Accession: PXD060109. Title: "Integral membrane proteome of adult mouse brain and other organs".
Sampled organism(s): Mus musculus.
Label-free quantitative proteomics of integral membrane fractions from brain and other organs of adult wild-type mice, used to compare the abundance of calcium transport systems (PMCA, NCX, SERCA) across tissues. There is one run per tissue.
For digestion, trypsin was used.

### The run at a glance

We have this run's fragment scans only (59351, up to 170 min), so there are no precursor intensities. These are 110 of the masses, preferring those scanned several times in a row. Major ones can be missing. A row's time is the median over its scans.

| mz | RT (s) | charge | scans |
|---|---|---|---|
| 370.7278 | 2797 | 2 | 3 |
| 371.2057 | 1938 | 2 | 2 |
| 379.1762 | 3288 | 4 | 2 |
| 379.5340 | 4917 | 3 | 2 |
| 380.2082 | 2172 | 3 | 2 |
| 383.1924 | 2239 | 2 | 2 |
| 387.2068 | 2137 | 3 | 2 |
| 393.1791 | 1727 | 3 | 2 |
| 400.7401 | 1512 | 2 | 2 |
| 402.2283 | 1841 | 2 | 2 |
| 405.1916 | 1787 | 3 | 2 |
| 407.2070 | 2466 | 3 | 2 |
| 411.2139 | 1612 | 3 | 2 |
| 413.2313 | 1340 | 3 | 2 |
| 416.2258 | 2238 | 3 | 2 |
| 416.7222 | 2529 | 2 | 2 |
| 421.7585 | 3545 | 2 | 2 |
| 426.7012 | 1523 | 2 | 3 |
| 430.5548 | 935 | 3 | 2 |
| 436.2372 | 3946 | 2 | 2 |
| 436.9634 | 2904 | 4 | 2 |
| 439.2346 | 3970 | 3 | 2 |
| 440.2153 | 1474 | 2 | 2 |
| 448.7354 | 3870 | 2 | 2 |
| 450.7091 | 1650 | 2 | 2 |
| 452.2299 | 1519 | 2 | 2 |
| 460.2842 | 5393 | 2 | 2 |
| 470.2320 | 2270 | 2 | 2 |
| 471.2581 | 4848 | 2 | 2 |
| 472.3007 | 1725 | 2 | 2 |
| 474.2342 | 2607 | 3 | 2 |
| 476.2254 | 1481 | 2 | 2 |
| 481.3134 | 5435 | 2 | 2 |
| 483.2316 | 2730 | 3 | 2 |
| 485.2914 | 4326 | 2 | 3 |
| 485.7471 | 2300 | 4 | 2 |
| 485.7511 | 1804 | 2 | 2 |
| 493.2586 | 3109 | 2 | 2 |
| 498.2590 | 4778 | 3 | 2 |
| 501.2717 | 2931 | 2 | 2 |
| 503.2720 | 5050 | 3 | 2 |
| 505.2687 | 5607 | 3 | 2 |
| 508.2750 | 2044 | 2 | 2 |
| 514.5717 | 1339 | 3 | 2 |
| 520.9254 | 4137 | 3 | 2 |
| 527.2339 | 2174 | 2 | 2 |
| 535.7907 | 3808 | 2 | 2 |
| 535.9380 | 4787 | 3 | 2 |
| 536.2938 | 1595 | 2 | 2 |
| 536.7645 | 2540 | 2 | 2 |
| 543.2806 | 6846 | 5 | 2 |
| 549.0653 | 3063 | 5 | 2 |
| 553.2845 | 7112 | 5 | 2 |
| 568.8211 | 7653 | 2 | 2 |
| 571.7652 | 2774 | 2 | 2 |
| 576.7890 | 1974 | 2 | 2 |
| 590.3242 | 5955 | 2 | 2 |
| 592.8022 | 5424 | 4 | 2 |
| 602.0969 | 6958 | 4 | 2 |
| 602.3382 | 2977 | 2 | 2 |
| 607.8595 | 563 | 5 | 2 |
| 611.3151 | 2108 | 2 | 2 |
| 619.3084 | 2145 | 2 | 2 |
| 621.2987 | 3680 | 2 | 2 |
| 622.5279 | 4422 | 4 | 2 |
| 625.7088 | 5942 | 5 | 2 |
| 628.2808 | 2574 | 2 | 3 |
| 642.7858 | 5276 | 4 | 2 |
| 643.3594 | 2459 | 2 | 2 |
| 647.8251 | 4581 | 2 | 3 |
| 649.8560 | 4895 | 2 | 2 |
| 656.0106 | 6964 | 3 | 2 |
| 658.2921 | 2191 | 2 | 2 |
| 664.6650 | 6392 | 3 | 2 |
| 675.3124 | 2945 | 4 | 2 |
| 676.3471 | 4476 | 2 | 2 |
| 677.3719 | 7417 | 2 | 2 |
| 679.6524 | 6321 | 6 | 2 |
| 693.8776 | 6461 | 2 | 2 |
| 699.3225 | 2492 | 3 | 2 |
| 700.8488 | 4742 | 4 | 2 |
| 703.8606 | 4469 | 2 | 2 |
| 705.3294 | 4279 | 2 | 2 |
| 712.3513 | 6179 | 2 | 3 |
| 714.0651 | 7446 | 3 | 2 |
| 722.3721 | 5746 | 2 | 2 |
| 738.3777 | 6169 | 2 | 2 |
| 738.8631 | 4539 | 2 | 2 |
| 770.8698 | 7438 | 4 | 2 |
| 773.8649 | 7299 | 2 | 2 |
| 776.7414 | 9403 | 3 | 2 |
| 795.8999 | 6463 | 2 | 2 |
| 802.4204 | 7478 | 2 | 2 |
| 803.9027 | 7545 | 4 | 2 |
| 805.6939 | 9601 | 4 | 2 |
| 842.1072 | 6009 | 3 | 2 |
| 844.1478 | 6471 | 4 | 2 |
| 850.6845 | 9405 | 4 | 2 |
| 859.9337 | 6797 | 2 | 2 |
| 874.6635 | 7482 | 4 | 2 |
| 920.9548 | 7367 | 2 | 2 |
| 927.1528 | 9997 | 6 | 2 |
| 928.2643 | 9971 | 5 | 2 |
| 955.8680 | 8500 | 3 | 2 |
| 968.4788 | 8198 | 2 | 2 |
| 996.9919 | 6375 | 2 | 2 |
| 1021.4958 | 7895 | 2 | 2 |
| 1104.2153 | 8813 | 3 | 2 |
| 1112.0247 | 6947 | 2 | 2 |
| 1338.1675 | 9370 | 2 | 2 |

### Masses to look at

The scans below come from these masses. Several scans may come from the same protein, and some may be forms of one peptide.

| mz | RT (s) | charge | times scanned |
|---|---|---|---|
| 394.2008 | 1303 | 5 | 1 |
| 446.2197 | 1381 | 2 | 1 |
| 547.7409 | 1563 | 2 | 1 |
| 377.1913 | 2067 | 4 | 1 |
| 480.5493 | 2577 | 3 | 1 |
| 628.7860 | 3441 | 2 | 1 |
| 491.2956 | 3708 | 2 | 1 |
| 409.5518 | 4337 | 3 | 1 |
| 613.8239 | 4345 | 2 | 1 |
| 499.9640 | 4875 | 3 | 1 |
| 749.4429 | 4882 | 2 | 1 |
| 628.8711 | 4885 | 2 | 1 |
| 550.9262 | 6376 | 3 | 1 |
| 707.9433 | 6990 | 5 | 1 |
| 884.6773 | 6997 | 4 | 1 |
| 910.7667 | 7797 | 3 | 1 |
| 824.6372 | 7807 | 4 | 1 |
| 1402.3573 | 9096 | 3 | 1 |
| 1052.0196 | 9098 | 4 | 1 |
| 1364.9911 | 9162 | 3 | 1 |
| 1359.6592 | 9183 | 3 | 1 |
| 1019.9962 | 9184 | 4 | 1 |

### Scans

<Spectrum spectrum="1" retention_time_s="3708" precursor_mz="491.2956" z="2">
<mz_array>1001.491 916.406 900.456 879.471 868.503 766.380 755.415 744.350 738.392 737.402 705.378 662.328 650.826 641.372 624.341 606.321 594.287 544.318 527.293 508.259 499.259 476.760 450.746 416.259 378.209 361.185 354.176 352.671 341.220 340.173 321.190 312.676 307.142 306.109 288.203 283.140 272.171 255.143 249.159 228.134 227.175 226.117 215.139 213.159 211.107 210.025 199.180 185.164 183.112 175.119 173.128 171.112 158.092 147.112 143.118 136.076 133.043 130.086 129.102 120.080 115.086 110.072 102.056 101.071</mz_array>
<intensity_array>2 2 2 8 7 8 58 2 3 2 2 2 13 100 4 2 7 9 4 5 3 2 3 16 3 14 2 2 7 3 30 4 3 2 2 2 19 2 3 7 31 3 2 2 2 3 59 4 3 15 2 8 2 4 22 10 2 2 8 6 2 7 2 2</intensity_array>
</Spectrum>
Peak labels: 175.119 (y1) | 288.203 (y2) | 416.259 (y4) | 544.318 (y5) | 641.372 (y6) | 321.190 (y6^2) | 755.415 (y7) | 378.209 (y7^2) | 868.503 (y8) | 227.175 (b2) | 341.220 (b3) | 158.092 (y1-17) | 527.293 (y5-17) | 624.341 (y6-17) | 312.676 (y6-17^2) | 738.392 (y7-17) | 606.321 (b6-17) | 199.180 (a2) | 226.117 (internal PQ) | 228.134 (internal LN) | 283.140 (internal PQG) | 354.176 (internal PQGA) | 101.071 (Imm-Q)
Ranked matches:
1) LLNPQGAIR: 99%
From: Mucin-2 (Fcgbp, E9Q9C6)

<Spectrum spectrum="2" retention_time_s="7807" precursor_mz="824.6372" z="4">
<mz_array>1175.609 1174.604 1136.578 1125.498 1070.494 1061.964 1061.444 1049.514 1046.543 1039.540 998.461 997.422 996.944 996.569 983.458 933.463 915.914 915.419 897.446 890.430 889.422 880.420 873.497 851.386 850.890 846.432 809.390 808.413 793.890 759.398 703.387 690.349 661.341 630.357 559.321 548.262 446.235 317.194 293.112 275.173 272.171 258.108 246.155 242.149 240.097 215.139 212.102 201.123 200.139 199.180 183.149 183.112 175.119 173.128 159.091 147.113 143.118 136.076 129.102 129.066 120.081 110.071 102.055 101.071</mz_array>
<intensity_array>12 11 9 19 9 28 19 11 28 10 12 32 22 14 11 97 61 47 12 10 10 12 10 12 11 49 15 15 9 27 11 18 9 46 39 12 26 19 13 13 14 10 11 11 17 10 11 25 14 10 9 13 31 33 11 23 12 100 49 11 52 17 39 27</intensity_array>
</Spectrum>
Peak labels: 175.119 (y1) | 246.155 (y2) | 317.194 (y3) | 446.235 (y4) | 559.321 (y5) | 630.357 (y6) | 759.398 (y7) | 846.432 (y8) | 933.463 (y9) | 1046.543 (y10) | 1174.604 (y11) | 200.139 (b2) | 690.349 (b6) | 850.890 (b15^2) | 915.419 (b16^2) | 996.944 (b17^2) | 1125.498 (b19^2) | 183.112 (b2-17) | 173.128 (internal LS-28) | 201.123 (internal LS) | 240.097 (internal EQ-18) | 242.149 (internal QL) | 258.108 (internal EQ) | 293.112 (internal EY) | 101.071 (Imm-Q) | 102.055 (Imm-E) | 110.071 (Imm-H) | 120.081 (Imm-F) | 136.076 (Imm-Y) | 851.386 (b15^2+i) | 915.914 (b16^2+i) | 1175.609 (y11+i)
Ranked matches:
1) AKVDEFPLC(pam)GHMVSDEYEQLSSEALEAAR: 65%
2) none of these: 35%
From: Large ribosomal subunit protein uL16 (Rpl10, Q6ZWV3) (or a close relative), if the peptide is right

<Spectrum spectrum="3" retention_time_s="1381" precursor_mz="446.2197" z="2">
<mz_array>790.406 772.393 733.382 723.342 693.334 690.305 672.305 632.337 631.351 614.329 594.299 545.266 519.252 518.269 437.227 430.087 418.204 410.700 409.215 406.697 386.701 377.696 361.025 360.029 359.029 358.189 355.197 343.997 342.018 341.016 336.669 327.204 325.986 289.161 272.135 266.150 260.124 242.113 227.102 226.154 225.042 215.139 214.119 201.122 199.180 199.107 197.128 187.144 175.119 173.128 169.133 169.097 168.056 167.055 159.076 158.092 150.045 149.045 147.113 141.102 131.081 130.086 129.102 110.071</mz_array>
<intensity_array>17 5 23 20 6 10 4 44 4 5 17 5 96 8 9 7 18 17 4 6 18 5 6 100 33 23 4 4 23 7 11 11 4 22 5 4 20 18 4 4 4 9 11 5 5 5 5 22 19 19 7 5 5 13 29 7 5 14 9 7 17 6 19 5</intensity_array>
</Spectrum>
Peak labels: 175.119 (y1) | 409.215 (y3) | 594.299 (y5) | 723.342 (y6) | 410.700 (y7^2) | 169.097 (b2) | 158.092 (y1-17) | 141.102 (a2)
Ranked matches:
1) APEGQAYR: 90%
From: Unconventional myosin-XVIIIa (Myo18a, Q9JMH9)

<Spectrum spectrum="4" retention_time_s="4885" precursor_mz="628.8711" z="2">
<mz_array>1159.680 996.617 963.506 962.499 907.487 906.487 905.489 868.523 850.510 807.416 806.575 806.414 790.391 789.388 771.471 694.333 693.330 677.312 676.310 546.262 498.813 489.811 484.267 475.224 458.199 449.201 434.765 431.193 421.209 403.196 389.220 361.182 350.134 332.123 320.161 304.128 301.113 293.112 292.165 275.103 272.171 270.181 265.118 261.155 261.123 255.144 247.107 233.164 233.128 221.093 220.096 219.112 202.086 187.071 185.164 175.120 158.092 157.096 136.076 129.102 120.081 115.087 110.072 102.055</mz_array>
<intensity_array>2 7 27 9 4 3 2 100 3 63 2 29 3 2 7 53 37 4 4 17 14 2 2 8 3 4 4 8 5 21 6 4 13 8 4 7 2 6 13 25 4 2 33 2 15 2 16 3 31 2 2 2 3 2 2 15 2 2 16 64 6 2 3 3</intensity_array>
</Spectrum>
Peak labels: 175.120 (y1) | 272.171 (y2) | 771.471 (y7) | 868.523 (y8) | 434.765 (y8^2) | 996.617 (y9) | 498.813 (y9^2) | 1159.680 (y10) | 261.123 (b2) | 389.220 (b3) | 158.092 (y1-17) | 255.144 (y2-17) | 850.510 (y8-18) | 489.811 (y9-18^2) | 233.128 (a2) | 136.076 (Imm-Y)
Ranked matches:
1) PYKPSTVVIPR: 99%
From: Claudin-15 (Cldn15, Q9Z0S5)

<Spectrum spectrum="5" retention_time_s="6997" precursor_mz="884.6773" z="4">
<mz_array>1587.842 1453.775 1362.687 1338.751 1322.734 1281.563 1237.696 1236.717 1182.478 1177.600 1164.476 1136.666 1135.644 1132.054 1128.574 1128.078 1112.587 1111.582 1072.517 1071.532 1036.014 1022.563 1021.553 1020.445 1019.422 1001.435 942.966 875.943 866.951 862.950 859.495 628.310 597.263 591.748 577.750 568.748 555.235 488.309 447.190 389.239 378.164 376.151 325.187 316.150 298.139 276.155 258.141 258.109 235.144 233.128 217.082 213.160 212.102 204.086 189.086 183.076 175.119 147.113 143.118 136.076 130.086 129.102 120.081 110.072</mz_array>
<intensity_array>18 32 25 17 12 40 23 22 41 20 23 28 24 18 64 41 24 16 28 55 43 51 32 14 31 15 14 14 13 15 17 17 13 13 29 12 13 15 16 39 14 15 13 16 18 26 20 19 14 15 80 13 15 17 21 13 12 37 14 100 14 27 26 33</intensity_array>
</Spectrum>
Peak labels: 147.113 (y1) | 276.155 (y2) | 389.239 (y3) | 488.309 (y4) | 1362.687 (y12) | 1587.842 (y14) | 862.950 (y15^2) | 942.966 (y16^2) | 1036.014 (y18^2) | 1071.532 (y19^2) | 1128.078 (y20^2) | 1177.600 (y21^2) | 378.164 (b3) | 628.310 (b5) | 1019.422 (b9) | 1182.478 (b10) | 591.748 (b10^2) | 1281.563 (b11) | 129.102 (y1-18) | 130.086 (y1-17) | 258.141 (y2-18) | 1164.476 (b10-18) | 235.144 (a2) | 213.160 (internal VL) | 110.072 (Imm-H) | 120.081 (Imm-F) | 136.076 (Imm-Y) | 1128.574 (y20^2+i)
Ranked matches:
1) VYDLHGSC(cam)SYVLASVC(cam)HPKPGDEEFSIVLEK: 99%
From: Mucin-2 (Fcgbp, E9Q9C6)

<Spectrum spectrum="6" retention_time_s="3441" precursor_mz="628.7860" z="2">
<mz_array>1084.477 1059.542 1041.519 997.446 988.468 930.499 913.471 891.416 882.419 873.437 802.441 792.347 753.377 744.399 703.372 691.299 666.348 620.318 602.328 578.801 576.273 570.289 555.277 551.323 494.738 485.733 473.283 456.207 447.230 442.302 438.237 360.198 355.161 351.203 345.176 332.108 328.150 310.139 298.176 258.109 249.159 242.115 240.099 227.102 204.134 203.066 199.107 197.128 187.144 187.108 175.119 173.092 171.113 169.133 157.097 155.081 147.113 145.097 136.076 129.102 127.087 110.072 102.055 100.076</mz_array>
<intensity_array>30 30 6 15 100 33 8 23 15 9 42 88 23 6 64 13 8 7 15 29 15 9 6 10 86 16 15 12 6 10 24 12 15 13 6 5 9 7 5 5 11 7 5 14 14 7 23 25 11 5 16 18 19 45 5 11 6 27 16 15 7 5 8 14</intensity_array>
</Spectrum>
Peak labels: 147.113 (y1) | 204.134 (y2) | 351.203 (y3) | 438.237 (y4) | 551.323 (y5) | 666.348 (y6) | 753.377 (y7) | 882.419 (y8) | 997.446 (y9) | 1084.477 (y10) | 173.092 (b2) | 129.102 (y1-18) | 187.108 (y2-17) | 155.081 (b2-18) | 242.115 (b3-18) | 145.097 (a2) | 102.055 (Imm-E)
Ranked matches:
1) ATSDESDISFGK: 99%
From: Claudin-15 (Cldn15, Q9Z0S5)

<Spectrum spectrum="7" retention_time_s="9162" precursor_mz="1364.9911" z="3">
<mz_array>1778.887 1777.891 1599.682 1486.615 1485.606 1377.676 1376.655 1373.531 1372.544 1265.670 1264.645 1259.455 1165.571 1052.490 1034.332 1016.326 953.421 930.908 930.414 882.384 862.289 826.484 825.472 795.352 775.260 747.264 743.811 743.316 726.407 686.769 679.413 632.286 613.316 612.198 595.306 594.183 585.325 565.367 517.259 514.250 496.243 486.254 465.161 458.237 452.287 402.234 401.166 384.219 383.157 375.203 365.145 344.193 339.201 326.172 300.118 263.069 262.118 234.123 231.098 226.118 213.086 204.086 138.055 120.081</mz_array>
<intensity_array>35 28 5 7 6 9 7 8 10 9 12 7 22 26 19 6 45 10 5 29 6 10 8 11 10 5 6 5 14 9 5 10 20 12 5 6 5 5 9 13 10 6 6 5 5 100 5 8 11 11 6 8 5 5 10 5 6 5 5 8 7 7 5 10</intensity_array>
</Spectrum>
Peak labels: 402.234 (y4) | 517.259 (y5) | 632.286 (y6) | 795.352 (y7) | 882.384 (y8) | 953.421 (y9) | 1052.490 (y10) | 1165.571 (y11) | 1264.645 (y12) | 1777.891 (y17) | 465.161 (b4) | 612.198 (b5) | 775.260 (b6) | 862.289 (b7) | 1034.332 (b9) | 1259.455 (b11) | 1372.544 (b12) | 1485.606 (b13) | 384.219 (y4-18) | 594.183 (b5-18) | 1016.326 (b9-18) | 747.264 (a6) | 213.086 (internal DP) | 226.118 (internal PQ) | 231.098 (internal TE) | 234.123 (internal NF-28) | 262.118 (internal NF) | 263.069 (internal DM(ox)) | 300.118 (internal PDS) | 326.172 (internal IPD) | 339.201 (internal PQL) | 375.203 (internal LNF) | 401.166 (internal PDST) | 452.287 (internal PQLL) | 514.250 (internal PDSTL) | 565.367 (internal PQLLL) | 613.316 (internal PDSTLV) | 679.413 (internal PQLLLN) | 120.081 (Imm-F) | 1486.615 (b13+i) | 1778.887 (y17+i)
Ranked matches:
1) DSFDM(ox)YSGDPQLLLNFLTEIPDSTLVLVASYDDPGTK: 99%
From: Protein FAM3D (Fam3d, P97805)

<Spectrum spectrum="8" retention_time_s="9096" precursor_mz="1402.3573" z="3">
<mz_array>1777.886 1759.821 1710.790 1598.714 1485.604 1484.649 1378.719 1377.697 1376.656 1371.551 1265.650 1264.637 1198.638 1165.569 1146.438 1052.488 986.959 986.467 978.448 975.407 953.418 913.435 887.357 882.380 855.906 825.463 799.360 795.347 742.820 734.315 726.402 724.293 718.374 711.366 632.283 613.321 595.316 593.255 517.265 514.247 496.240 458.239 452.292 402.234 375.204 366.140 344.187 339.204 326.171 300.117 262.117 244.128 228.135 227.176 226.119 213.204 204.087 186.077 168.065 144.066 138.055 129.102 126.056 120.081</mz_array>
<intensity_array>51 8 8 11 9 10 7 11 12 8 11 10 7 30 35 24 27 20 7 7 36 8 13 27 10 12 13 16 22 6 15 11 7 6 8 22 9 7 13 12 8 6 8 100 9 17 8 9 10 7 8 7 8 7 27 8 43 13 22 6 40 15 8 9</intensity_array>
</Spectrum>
Compared with scan 7, the neutral mass is about 112.10 Da heavier. Shared peaks include scan 7's y6, y7, y8, y9, y10, y11, y12 and y17. Shifted by that mass: scan 7's b5 to 724.293 (b6 here), b6 to 887.357 (b7 here), b9 to 1146.438 (b10 here), b11 to 1371.551 (b12 here), b12 to 1484.649 (b13 here).
Peak labels: 402.234 (y4) | 517.265 (y5) | 632.283 (y6) | 795.347 (y7) | 882.380 (y8) | 953.418 (y9) | 1052.488 (y10) | 1165.569 (y11) | 1264.637 (y12) | 1777.886 (y17) | 244.128 (b2) | 593.255 (b5) | 724.293 (b6) | 887.357 (b7) | 1146.438 (b10) | 1371.551 (b12) | 1484.649 (b13) | 742.820 (b13^2) | 799.360 (b14^2) | 1710.790 (b15) | 855.906 (b15^2) | 986.467 (b17^2) | 129.102 (y1-18) | 226.119 (b2-18) | 734.315 (b13-17^2) | 227.176 (internal LL) | 228.135 (internal LN) | 262.117 (internal NF) | 300.117 (internal PDS) | 326.171 (internal IPD) | 339.204 (internal PQL) | 375.204 (internal LNF) | 514.247 (internal PDSTL) | 613.321 (internal PDSTLV) | 120.081 (Imm-F) | 1265.650 (y12+i)
Ranked matches:
1) KDSFDMYSGDPQLLLNFLTEIPDSTLVLVASYDDPGTK: 99%
From: Protein FAM3D (Fam3d, P97805)

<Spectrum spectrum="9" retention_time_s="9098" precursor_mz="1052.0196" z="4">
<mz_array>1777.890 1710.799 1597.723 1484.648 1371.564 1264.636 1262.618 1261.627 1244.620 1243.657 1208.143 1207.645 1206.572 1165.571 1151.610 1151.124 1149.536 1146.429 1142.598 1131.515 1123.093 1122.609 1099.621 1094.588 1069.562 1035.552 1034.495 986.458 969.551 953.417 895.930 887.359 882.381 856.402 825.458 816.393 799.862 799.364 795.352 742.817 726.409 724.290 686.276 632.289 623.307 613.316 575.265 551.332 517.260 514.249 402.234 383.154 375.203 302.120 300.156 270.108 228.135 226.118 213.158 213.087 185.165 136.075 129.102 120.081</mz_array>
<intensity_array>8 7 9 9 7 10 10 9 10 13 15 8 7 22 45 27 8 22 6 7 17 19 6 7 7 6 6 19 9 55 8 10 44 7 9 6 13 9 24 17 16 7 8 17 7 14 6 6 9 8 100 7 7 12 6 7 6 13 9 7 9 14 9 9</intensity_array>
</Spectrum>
The same neutral mass as scan 8, in a different charge state and at about the same time. Shared peaks include that scan's y5, y6, y7, y8, y9, y11, y12 and y17.
Peak labels: 402.234 (y4) | 517.260 (y5) | 632.289 (y6) | 795.352 (y7) | 882.381 (y8) | 953.417 (y9) | 1165.571 (y11) | 1264.636 (y12) | 1777.890 (y17) | 724.290 (b6) | 887.359 (b7) | 1146.429 (b10) | 1371.564 (b12) | 686.276 (b12^2) | 1484.648 (b13) | 742.817 (b13^2) | 1597.723 (b14) | 799.364 (b14^2) | 1710.799 (b15) | 986.458 (b17^2) | 129.102 (y1-18) | 226.118 (b2-18) | 1149.536 (b20-17^2) | 185.165 (internal LV-28) | 213.087 (internal DP) | 213.158 (internal LV) | 228.135 (internal LN) | 270.108 (internal GDP) | 375.203 (internal LNF) | 514.249 (internal PDSTL) | 613.316 (internal PDSTLV) | 120.081 (Imm-F) | 136.075 (Imm-Y) | 799.862 (b14^2+i)
Ranked matches:
1) KDSFDMYSGDPQLLLNFLTEIPDSTLVLVASYDDPGTK: 90%
From: Protein FAM3D (Fam3d, P97805)

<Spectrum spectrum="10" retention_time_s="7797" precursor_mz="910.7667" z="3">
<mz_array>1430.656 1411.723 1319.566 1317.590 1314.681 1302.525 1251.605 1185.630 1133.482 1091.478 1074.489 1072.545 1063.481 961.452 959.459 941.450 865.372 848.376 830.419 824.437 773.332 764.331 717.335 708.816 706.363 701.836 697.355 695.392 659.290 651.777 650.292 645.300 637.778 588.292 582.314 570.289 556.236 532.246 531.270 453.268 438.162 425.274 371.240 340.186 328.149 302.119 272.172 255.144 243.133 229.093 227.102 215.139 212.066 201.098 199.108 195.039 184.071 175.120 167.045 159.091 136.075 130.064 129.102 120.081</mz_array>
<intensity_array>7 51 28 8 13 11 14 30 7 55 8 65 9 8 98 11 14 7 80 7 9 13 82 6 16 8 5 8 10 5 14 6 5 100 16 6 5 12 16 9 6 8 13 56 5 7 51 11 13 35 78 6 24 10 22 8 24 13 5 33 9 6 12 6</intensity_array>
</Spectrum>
Peak labels: 175.120 (y1) | 272.172 (y2) | 371.240 (y3) | 531.270 (y4) | 588.292 (y5) | 717.335 (y6) | 830.419 (y7) | 959.459 (y8) | 1072.545 (y9) | 1185.630 (y10) | 1314.681 (y11) | 1411.723 (y12) | 706.363 (y12^2) | 1251.605 (y21^2) | 229.093 (b2) | 556.236 (b5) | 1133.482 (b10) | 1319.566 (b11) | 708.816 (b12^2) | 773.332 (b13^2) | 255.144 (y2-17) | 941.450 (y8-18) | 697.355 (y12-18^2) | 212.066 (b2-17) | 438.162 (b4-17) | 651.777 (b11-17^2) | 764.331 (b13-18^2) | 1063.481 (b18-17^2) | 201.098 (a2) | 199.108 (internal PE-28) | 215.139 (internal EL-28) | 227.102 (internal PE) | 243.133 (internal EL) | 328.149 (internal PET) | 340.186 (internal PEL) | 453.268 (internal PELL) | 570.289 (internal PETNK) | 582.314 (internal PELLE) | 695.392 (internal PELLEL) | 136.075 (Imm-Y) | 159.091 (Imm-W)
Ranked matches:
1) NNPETNKYDGWPELLELEGC(cam)VPR: 99%
From: Protein FAM3D (Fam3d, P97805)

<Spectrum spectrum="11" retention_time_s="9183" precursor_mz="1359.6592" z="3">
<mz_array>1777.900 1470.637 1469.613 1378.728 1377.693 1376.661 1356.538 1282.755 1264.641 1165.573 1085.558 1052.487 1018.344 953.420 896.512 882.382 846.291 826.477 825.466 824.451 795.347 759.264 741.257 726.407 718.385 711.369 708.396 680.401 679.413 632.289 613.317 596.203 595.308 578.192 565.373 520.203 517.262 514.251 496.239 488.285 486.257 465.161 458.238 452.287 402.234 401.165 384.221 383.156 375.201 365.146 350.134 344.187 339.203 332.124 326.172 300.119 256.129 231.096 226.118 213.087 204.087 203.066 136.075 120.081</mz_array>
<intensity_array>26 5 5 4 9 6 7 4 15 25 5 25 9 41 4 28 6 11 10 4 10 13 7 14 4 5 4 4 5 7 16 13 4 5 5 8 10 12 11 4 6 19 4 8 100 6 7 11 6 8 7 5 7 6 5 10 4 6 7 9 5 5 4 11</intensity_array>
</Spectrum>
Against scan 7, the neutral mass is about 16.00 Da lighter. Recurring here: that scan's y5, y6, y7, y8, y9, y10, y11 and y12. Shifted by that mass: that scan's b5 to 596.203, b6 to 759.264, b7 to 846.291, b9 to 1018.344, b12 to 1356.538.
Peak labels: 402.234 (y4) | 517.262 (y5) | 632.289 (y6) | 795.347 (y7) | 882.382 (y8) | 953.420 (y9) | 1052.487 (y10) | 1165.573 (y11) | 1264.641 (y12) | 203.066 (b2) | 350.134 (b3) | 465.161 (b4) | 596.203 (b5) | 759.264 (b6) | 846.291 (b7) | 1018.344 (b9) | 1356.538 (b12) | 1469.613 (b13) | 384.221 (y4-18) | 332.124 (b3-18) | 578.192 (b5-18) | 741.257 (b6-18) | 213.087 (internal DP) | 226.118 (internal PQ) | 231.096 (internal TE) | 256.129 (internal PGT) | 300.119 (internal PDS) | 326.172 (internal IPD) | 339.203 (internal PQL) | 375.201 (internal LNF) | 401.165 (internal PDST) | 452.287 (internal PQLL) | 488.285 (internal LLNF) | 514.251 (internal PDSTL) | 565.373 (internal PQLLL) | 613.317 (internal PDSTLV) | 679.413 (internal PQLLLN) | 120.081 (Imm-F) | 136.075 (Imm-Y)
Ranked matches:
1) DSFDMYSGDPQLLLNFLTEIPDSTLVLVASYDDPGTK: 99%
From: Protein FAM3D (Fam3d, P97805)

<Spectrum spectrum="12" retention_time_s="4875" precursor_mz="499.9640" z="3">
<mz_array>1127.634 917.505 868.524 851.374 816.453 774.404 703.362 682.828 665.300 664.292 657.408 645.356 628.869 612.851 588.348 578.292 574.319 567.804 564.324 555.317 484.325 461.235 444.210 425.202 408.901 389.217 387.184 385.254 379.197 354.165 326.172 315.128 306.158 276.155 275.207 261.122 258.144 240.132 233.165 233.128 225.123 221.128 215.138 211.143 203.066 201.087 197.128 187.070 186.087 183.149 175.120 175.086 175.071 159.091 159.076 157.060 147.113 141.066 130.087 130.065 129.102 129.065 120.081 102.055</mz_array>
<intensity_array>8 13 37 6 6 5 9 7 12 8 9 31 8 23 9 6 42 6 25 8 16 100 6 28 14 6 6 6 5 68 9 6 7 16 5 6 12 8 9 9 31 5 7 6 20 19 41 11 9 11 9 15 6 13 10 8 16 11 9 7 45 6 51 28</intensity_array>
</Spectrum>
Peak labels: 175.120 (y1) | 385.254 (y3) | 484.325 (y4) | 868.524 (y8) | 628.869 (y11^2) | 129.065 (b2)
Ranked matches:
1) AGLPYKPSTVVIPR: 90%
From: Claudin-15 (Cldn15, Q9Z0S5)

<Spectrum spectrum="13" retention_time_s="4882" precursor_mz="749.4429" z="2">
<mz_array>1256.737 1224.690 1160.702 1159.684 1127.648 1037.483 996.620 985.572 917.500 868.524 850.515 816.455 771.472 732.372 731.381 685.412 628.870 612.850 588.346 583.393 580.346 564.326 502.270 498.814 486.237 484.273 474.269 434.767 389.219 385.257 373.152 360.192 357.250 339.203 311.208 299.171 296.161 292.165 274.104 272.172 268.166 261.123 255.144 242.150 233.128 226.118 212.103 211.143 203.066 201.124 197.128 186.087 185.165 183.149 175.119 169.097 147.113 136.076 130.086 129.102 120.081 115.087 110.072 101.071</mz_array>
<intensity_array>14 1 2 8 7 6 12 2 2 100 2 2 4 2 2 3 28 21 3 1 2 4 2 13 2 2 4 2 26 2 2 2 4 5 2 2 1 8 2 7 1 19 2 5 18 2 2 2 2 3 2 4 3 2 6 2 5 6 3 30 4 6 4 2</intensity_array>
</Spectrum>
Same neutral mass as scan 12, in a different charge state and at about the same time. Shared peaks include scan 12's y1, y3, y8 and y11^2.
Peak labels: 175.119 (y1) | 272.172 (y2) | 385.257 (y3) | 583.393 (y5) | 771.472 (y7) | 868.524 (y8) | 434.767 (y8^2) | 996.620 (y9) | 498.814 (y9^2) | 1159.684 (y10) | 580.346 (y10^2) | 1256.737 (y11) | 628.870 (y11^2) | 685.412 (y12^2) | 242.150 (b3) | 339.203 (b4) | 502.270 (b5) | 255.144 (y2-17) | 850.515 (y8-18) | 101.071 (a2) | 311.208 (a4) | 474.269 (a5) | 183.149 (internal LP-28) | 201.124 (internal TV) | 211.143 (internal LP) | 233.128 (internal PY-28) | 261.123 (internal PY) | 268.166 (internal GLP) | 292.165 (internal YK) | 389.219 (internal PYK) | 484.273 (internal PSTVV) | 136.076 (Imm-Y)
Ranked matches:
1) AGLPYKPSTVVIPR: 99%
From: Claudin-15 (Cldn15, Q9Z0S5)

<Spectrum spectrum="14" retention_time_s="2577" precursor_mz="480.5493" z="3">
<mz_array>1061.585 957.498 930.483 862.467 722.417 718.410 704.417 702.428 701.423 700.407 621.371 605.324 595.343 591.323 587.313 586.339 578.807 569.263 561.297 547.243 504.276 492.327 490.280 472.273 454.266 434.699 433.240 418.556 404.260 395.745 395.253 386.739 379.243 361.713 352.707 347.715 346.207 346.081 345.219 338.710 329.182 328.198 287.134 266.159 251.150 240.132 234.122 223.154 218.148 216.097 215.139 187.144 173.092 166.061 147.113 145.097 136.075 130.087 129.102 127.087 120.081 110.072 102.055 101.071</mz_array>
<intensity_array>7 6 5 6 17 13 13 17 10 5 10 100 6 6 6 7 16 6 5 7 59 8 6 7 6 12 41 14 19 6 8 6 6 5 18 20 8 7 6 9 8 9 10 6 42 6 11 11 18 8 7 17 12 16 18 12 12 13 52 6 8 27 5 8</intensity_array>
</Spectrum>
Peak labels: nothing assigned
Ranked matches: no peptide assigned
Some peaks fit a peptide that may have been co-isolated: LHKLETLTASQAK (3+, m/z 480.61): 147.113 (y1) | 218.148 (y2) | 251.150 (b2) | 346.207 (y3) | 379.243 (b3) | 433.240 (y4) | 492.327 (b4) | 504.276 (y5) | 605.324 (y6) | 621.371 (b5) | 718.410 (y7) | 722.417 (b6) | 1061.585 (y10)

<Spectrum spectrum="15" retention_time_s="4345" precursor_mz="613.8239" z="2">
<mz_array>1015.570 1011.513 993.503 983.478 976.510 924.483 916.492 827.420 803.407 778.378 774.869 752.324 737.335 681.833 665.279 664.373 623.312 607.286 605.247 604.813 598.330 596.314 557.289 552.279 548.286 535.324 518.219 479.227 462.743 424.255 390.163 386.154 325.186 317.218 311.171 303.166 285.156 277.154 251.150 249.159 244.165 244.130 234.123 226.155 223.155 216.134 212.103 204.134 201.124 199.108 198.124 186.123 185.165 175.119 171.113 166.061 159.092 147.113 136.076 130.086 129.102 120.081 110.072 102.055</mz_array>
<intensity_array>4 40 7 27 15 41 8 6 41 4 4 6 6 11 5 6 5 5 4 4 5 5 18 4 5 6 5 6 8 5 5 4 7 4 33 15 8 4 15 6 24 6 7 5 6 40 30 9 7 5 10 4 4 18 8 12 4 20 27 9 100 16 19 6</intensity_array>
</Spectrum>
Peak labels: 147.113 (y1) | 535.324 (y4) | 664.373 (y5) | 924.483 (y7) | 462.743 (y7^2) | 1011.513 (y8) | 216.134 (b2) | 303.166 (b3) | 129.102 (y1-18) | 130.086 (y1-17) | 993.503 (y8-18) | 198.124 (b2-18) | 199.108 (b2-17) | 285.156 (b3-18) | 390.163 (internal PYE) | 778.378 (internal PYEQFL) | 102.055 (Imm-E) | 120.081 (Imm-F) | 136.076 (Imm-Y)
Ranked matches:
1) SKSPYEQFLK: 99%
From: Protein FAM3D (Fam3d, P97805)

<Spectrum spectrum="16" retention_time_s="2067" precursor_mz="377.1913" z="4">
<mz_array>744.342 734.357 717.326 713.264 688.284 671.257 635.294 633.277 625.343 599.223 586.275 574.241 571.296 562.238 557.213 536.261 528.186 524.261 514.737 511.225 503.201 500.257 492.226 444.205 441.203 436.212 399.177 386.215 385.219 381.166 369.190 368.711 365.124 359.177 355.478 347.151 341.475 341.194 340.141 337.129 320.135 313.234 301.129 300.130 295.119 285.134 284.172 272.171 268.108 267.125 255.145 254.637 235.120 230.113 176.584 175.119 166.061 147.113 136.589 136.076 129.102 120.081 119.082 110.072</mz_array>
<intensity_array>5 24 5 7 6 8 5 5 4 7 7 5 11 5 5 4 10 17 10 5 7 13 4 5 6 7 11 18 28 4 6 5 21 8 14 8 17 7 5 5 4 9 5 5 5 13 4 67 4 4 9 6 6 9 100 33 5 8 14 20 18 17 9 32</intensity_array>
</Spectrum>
Peak labels: 147.113 (y1) | 284.172 (y2) | 444.205 (y3) | 586.275 (y5) | 385.219 (b3) | 129.102 (y1-18) | 110.072 (Imm-H) | 120.081 (Imm-F)
Ranked matches:
1) IRDPHGPFAAC(cam)HK: 90%
From: Mucin-2 (Fcgbp, E9Q9C6)
Likely co-fragmented peptide: NFHYANNPR (3+, m/z 378.18): 175.119 (y1) | 272.171 (y2) | 386.215 (y3) | 399.177 (b3) | 500.257 (y4) | 562.238 (b4) | 571.296 (y5) | 633.277 (b5) | 734.357 (y6)

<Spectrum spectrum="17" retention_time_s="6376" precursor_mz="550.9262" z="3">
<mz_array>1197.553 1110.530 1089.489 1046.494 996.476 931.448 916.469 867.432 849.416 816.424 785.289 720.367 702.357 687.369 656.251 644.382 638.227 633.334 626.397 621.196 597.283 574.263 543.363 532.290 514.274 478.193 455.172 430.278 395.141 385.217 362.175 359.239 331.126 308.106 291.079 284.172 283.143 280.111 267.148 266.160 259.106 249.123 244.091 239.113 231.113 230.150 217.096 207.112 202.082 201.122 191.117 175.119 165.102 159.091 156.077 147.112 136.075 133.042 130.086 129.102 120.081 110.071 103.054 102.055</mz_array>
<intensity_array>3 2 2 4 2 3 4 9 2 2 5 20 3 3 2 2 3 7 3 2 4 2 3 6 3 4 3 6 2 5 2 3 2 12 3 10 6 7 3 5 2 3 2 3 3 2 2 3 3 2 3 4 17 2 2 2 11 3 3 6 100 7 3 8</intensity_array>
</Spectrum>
Peak labels: nothing assigned
Ranked matches: no reliable match
Some peaks fit a peptide that may have been co-isolated: FC(cam)FSNEFSTFTHK (3+, m/z 551.25): 147.112 (y1) | 284.172 (y2) | 308.106 (b2) | 385.217 (y3) | 455.172 (b3) | 532.290 (y4) | 633.334 (y5) | 656.251 (b5) | 720.367 (y6) | 785.289 (b6) | 867.432 (y7) | 996.476 (y8) | 1197.553 (y10)

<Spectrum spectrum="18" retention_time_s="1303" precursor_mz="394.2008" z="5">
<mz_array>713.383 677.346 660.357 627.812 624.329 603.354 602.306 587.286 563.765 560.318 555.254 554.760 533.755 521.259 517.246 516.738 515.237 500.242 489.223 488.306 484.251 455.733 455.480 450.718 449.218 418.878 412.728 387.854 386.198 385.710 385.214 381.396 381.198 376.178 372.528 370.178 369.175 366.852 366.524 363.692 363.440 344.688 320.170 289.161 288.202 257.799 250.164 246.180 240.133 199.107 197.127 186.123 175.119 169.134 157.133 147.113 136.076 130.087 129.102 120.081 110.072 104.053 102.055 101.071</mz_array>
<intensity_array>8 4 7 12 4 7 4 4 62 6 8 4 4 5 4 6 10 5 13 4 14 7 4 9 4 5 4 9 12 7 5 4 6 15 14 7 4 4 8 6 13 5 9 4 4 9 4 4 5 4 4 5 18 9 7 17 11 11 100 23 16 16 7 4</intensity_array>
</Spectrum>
Peak labels: nothing assigned
Ranked matches: no reliable match

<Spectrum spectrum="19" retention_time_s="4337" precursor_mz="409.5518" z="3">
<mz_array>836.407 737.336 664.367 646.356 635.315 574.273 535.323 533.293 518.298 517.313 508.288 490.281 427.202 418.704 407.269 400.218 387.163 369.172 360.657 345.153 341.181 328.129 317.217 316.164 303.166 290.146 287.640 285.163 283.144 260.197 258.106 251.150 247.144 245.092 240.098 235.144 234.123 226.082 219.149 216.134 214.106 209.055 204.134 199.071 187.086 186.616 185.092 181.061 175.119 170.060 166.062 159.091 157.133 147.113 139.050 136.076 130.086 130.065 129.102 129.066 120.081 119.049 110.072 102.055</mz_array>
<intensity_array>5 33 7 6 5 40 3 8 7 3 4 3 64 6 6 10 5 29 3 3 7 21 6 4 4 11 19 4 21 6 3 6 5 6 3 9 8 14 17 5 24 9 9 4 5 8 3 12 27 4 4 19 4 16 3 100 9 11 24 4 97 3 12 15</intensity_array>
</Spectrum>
Same neutral mass as scan 15, in a different charge state and at about the same time. The peaks in common include that scan's b2, b3, y1, y4 and y5.
Peak labels: 147.113 (y1) | 260.197 (y2) | 407.269 (y3) | 204.134 (y3^2) | 535.323 (y4) | 664.367 (y5) | 216.134 (b2) | 303.166 (b3) | 400.218 (b4) | 129.102 (y1-18) | 130.086 (y1-17) | 517.313 (y4-18) | 518.298 (y4-17) | 646.356 (y5-18) | 102.055 (Imm-E) | 120.081 (Imm-F) | 136.076 (Imm-Y)
Ranked matches:
1) SKSPYEQFLK: 99%
From: Protein FAM3D (Fam3d, P97805)
Likely co-fragmented peptide: ENFVYFHDR (3+, m/z 409.52): 175.119 (y1) | 290.146 (y2) | 427.202 (y3) | 574.273 (y4) | 737.336 (y5) | 836.407 (y6)

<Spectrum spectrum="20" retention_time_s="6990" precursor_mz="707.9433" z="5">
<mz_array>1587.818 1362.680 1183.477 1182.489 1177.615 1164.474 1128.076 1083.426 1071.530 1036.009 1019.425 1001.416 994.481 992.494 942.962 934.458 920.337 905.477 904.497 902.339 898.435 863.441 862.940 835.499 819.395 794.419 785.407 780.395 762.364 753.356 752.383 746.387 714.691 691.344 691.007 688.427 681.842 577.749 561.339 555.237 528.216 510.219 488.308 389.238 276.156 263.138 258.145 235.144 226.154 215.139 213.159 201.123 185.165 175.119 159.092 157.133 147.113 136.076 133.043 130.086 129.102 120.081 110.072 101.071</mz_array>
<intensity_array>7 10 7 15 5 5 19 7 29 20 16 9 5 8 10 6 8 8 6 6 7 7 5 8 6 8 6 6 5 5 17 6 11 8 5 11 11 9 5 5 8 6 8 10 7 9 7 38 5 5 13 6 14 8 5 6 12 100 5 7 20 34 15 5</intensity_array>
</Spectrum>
The same neutral mass as scan 5, at another charge and at about the same time. Shared peaks include scan 5's y12, y14, y15^2, y16^2, y18^2, y19^2, y20^2 and y21^2.
Peak labels: 147.113 (y1) | 276.156 (y2) | 389.238 (y3) | 488.308 (y4) | 688.427 (y6) | 835.499 (y7) | 1362.680 (y12) | 681.842 (y12^2) | 1587.818 (y14) | 794.419 (y14^2) | 862.940 (y15^2) | 942.962 (y16^2) | 992.494 (y17^2) | 1036.009 (y18^2) | 691.007 (y18^3) | 1071.530 (y19^2) | 714.691 (y19^3) | 1128.076 (y20^2) | 752.383 (y20^3) | 1177.615 (y21^2) | 785.407 (y21^3) | 263.138 (b2) | 1019.425 (b9) | 510.219 (b9^2) | 1182.489 (b10) | 129.102 (y1-18) | 130.086 (y1-17) | 258.145 (y2-18) | 934.458 (y16-17^2) | 1001.416 (b9-18) | 1164.474 (b10-18) | 235.144 (a2) | 185.165 (internal VL-28) | 201.123 (internal SI) | 213.159 (internal VL) | 226.154 (internal PK) | 110.072 (Imm-H) | 120.081 (Imm-F) | 133.043 (Imm-C(cam)) | 136.076 (Imm-Y) | 691.344 (y18^3+i) | 863.441 (y15^2+i)
Ranked matches:
1) VYDLHGSC(cam)SYVLASVC(cam)HPKPGDEEFSIVLEK: 99%
From: Mucin-2 (Fcgbp, E9Q9C6)

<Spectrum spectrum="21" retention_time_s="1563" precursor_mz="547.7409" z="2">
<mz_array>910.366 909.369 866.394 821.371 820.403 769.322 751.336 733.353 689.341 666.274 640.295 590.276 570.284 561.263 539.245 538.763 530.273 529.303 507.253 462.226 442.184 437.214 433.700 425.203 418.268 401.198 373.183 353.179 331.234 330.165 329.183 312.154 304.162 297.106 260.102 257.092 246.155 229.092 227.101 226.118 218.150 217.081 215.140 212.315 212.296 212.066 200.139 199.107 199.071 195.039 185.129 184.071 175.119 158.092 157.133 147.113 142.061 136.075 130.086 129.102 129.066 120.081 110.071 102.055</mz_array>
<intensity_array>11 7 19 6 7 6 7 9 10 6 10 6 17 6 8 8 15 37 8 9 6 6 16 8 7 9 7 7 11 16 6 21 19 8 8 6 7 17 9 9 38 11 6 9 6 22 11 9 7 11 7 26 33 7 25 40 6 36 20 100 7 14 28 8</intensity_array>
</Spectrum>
Peak labels: 297.106 (y2) | 425.203 (y3) | 539.245 (y4) | 640.295 (y5) | 769.322 (y6) | 866.394 (y7) | 433.700 (y7^2) | 229.092 (b2) | 751.336 (y6-18) | 212.066 (b2-17) | 102.055 (Imm-E) | 136.075 (Imm-Y)
Ranked matches:
1) NNPETNKYD: 99%
From: Protein FAM3D (Fam3d, P97805)

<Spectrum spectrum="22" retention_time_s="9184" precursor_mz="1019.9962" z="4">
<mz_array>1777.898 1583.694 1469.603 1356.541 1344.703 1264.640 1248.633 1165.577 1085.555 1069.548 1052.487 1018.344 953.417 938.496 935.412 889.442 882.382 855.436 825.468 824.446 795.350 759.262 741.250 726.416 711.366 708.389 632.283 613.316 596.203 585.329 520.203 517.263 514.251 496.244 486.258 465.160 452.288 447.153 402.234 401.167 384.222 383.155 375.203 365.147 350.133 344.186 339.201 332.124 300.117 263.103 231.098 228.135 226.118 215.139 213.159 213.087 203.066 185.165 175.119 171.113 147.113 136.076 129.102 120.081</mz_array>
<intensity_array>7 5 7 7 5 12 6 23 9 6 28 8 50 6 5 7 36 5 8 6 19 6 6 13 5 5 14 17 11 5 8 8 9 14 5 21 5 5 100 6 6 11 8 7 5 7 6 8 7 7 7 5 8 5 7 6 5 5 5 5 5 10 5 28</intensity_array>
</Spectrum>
Same neutral mass as scan 11, at another charge and at about the same time. Shared peaks include that scan's y5, y6, y7, y8, y9, y10, y11 and y12.
Peak labels: 147.113 (y1) | 402.234 (y4) | 517.263 (y5) | 632.283 (y6) | 795.350 (y7) | 882.382 (y8) | 953.417 (y9) | 1052.487 (y10) | 1165.577 (y11) | 1264.640 (y12) | 1777.898 (y17) | 889.442 (y17^2) | 203.066 (b2) | 350.133 (b3) | 465.160 (b4) | 596.203 (b5) | 759.262 (b6) | 1018.344 (b9) | 1356.541 (b12) | 129.102 (y1-18) | 384.222 (y4-18) | 935.412 (y9-18) | 332.124 (b3-18) | 447.153 (b4-18) | 741.250 (b6-18) | 171.113 (internal VA) | 185.165 (internal LV-28) | 213.087 (internal DP) | 213.159 (internal LV) | 215.139 (internal LT) | 226.118 (internal PQ) | 228.135 (internal LN) | 231.098 (internal TE) | 263.103 (internal FD) | 300.117 (internal PDS) | 339.201 (internal PQL) | 375.203 (internal LNF) | 401.167 (internal PDST) | 452.288 (internal PQLL) | 514.251 (internal PDSTL) | 613.316 (internal PDSTLV) | 120.081 (Imm-F) | 136.076 (Imm-Y)
Ranked matches:
1) DSFDMYSGDPQLLLNFLTEIPDSTLVLVASYDDPGTK: 99%
From: Protein FAM3D (Fam3d, P97805)

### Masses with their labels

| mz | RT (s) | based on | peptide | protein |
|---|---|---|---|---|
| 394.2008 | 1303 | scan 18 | unknown | - |
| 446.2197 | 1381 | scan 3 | APEGQAYR | Myo18a |
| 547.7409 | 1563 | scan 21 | NNPETNKYD | Fam3d |
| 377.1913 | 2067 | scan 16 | IRDPHGPFAAC(cam)HK | Fcgbp |
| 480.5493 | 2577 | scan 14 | unknown | - |
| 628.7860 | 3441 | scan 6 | ATSDESDISFGK | Cldn15 |
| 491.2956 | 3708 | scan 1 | LLNPQGAIR | Fcgbp |
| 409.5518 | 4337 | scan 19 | SKSPYEQFLK | Fam3d |
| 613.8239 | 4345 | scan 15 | SKSPYEQFLK | Fam3d |
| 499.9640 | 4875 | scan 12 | AGLPYKPSTVVIPR | Cldn15 |
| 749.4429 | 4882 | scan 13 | AGLPYKPSTVVIPR | Cldn15 |
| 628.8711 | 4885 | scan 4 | PYKPSTVVIPR | Cldn15 |
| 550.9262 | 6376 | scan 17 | unknown | - |
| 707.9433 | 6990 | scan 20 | VYDLHGSC(cam)SYVLASVC(cam)HPKPGDEEFSIVLEK | Fcgbp |
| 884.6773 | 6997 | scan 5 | VYDLHGSC(cam)SYVLASVC(cam)HPKPGDEEFSIVLEK | Fcgbp |
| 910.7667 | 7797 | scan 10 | NNPETNKYDGWPELLELEGC(cam)VPR | Fam3d |
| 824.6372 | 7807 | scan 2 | AKVDEFPLC(pam)GHMVSDEYEQLSSEALEAAR (uncertain) | Rpl10 (or a close relative), if the peptide is right |
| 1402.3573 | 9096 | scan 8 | KDSFDMYSGDPQLLLNFLTEIPDSTLVLVASYDDPGTK | Fam3d |
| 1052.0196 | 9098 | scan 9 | KDSFDMYSGDPQLLLNFLTEIPDSTLVLVASYDDPGTK | Fam3d |
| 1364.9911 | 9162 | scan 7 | DSFDM(ox)YSGDPQLLLNFLTEIPDSTLVLVASYDDPGTK | Fam3d |
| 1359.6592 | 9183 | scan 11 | DSFDMYSGDPQLLLNFLTEIPDSTLVLVASYDDPGTK | Fam3d |
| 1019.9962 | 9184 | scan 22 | DSFDMYSGDPQLLLNFLTEIPDSTLVLVASYDDPGTK | Fam3d |

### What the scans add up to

- Scans 1, 5, 16 and 20: 3 peptides of Mucin-2 (Fcgbp, E9Q9C6). These scans cover residues 665-673, 2049-2079 and 2231-2243 of its 2583 residues.
- Scans 4, 6, 12 and 13: 3 peptides of Claudin-15 (Cldn15, Q9Z0S5). These scans cover residues 195-220 of its 227 residues.
- Scans 7, 8, 9, 10, 11, 15, 19, 21 and 22: 5 peptides of Protein FAM3D (Fam3d, P97805). These scans cover residues 115-152 and 188-220 of its 223 residues.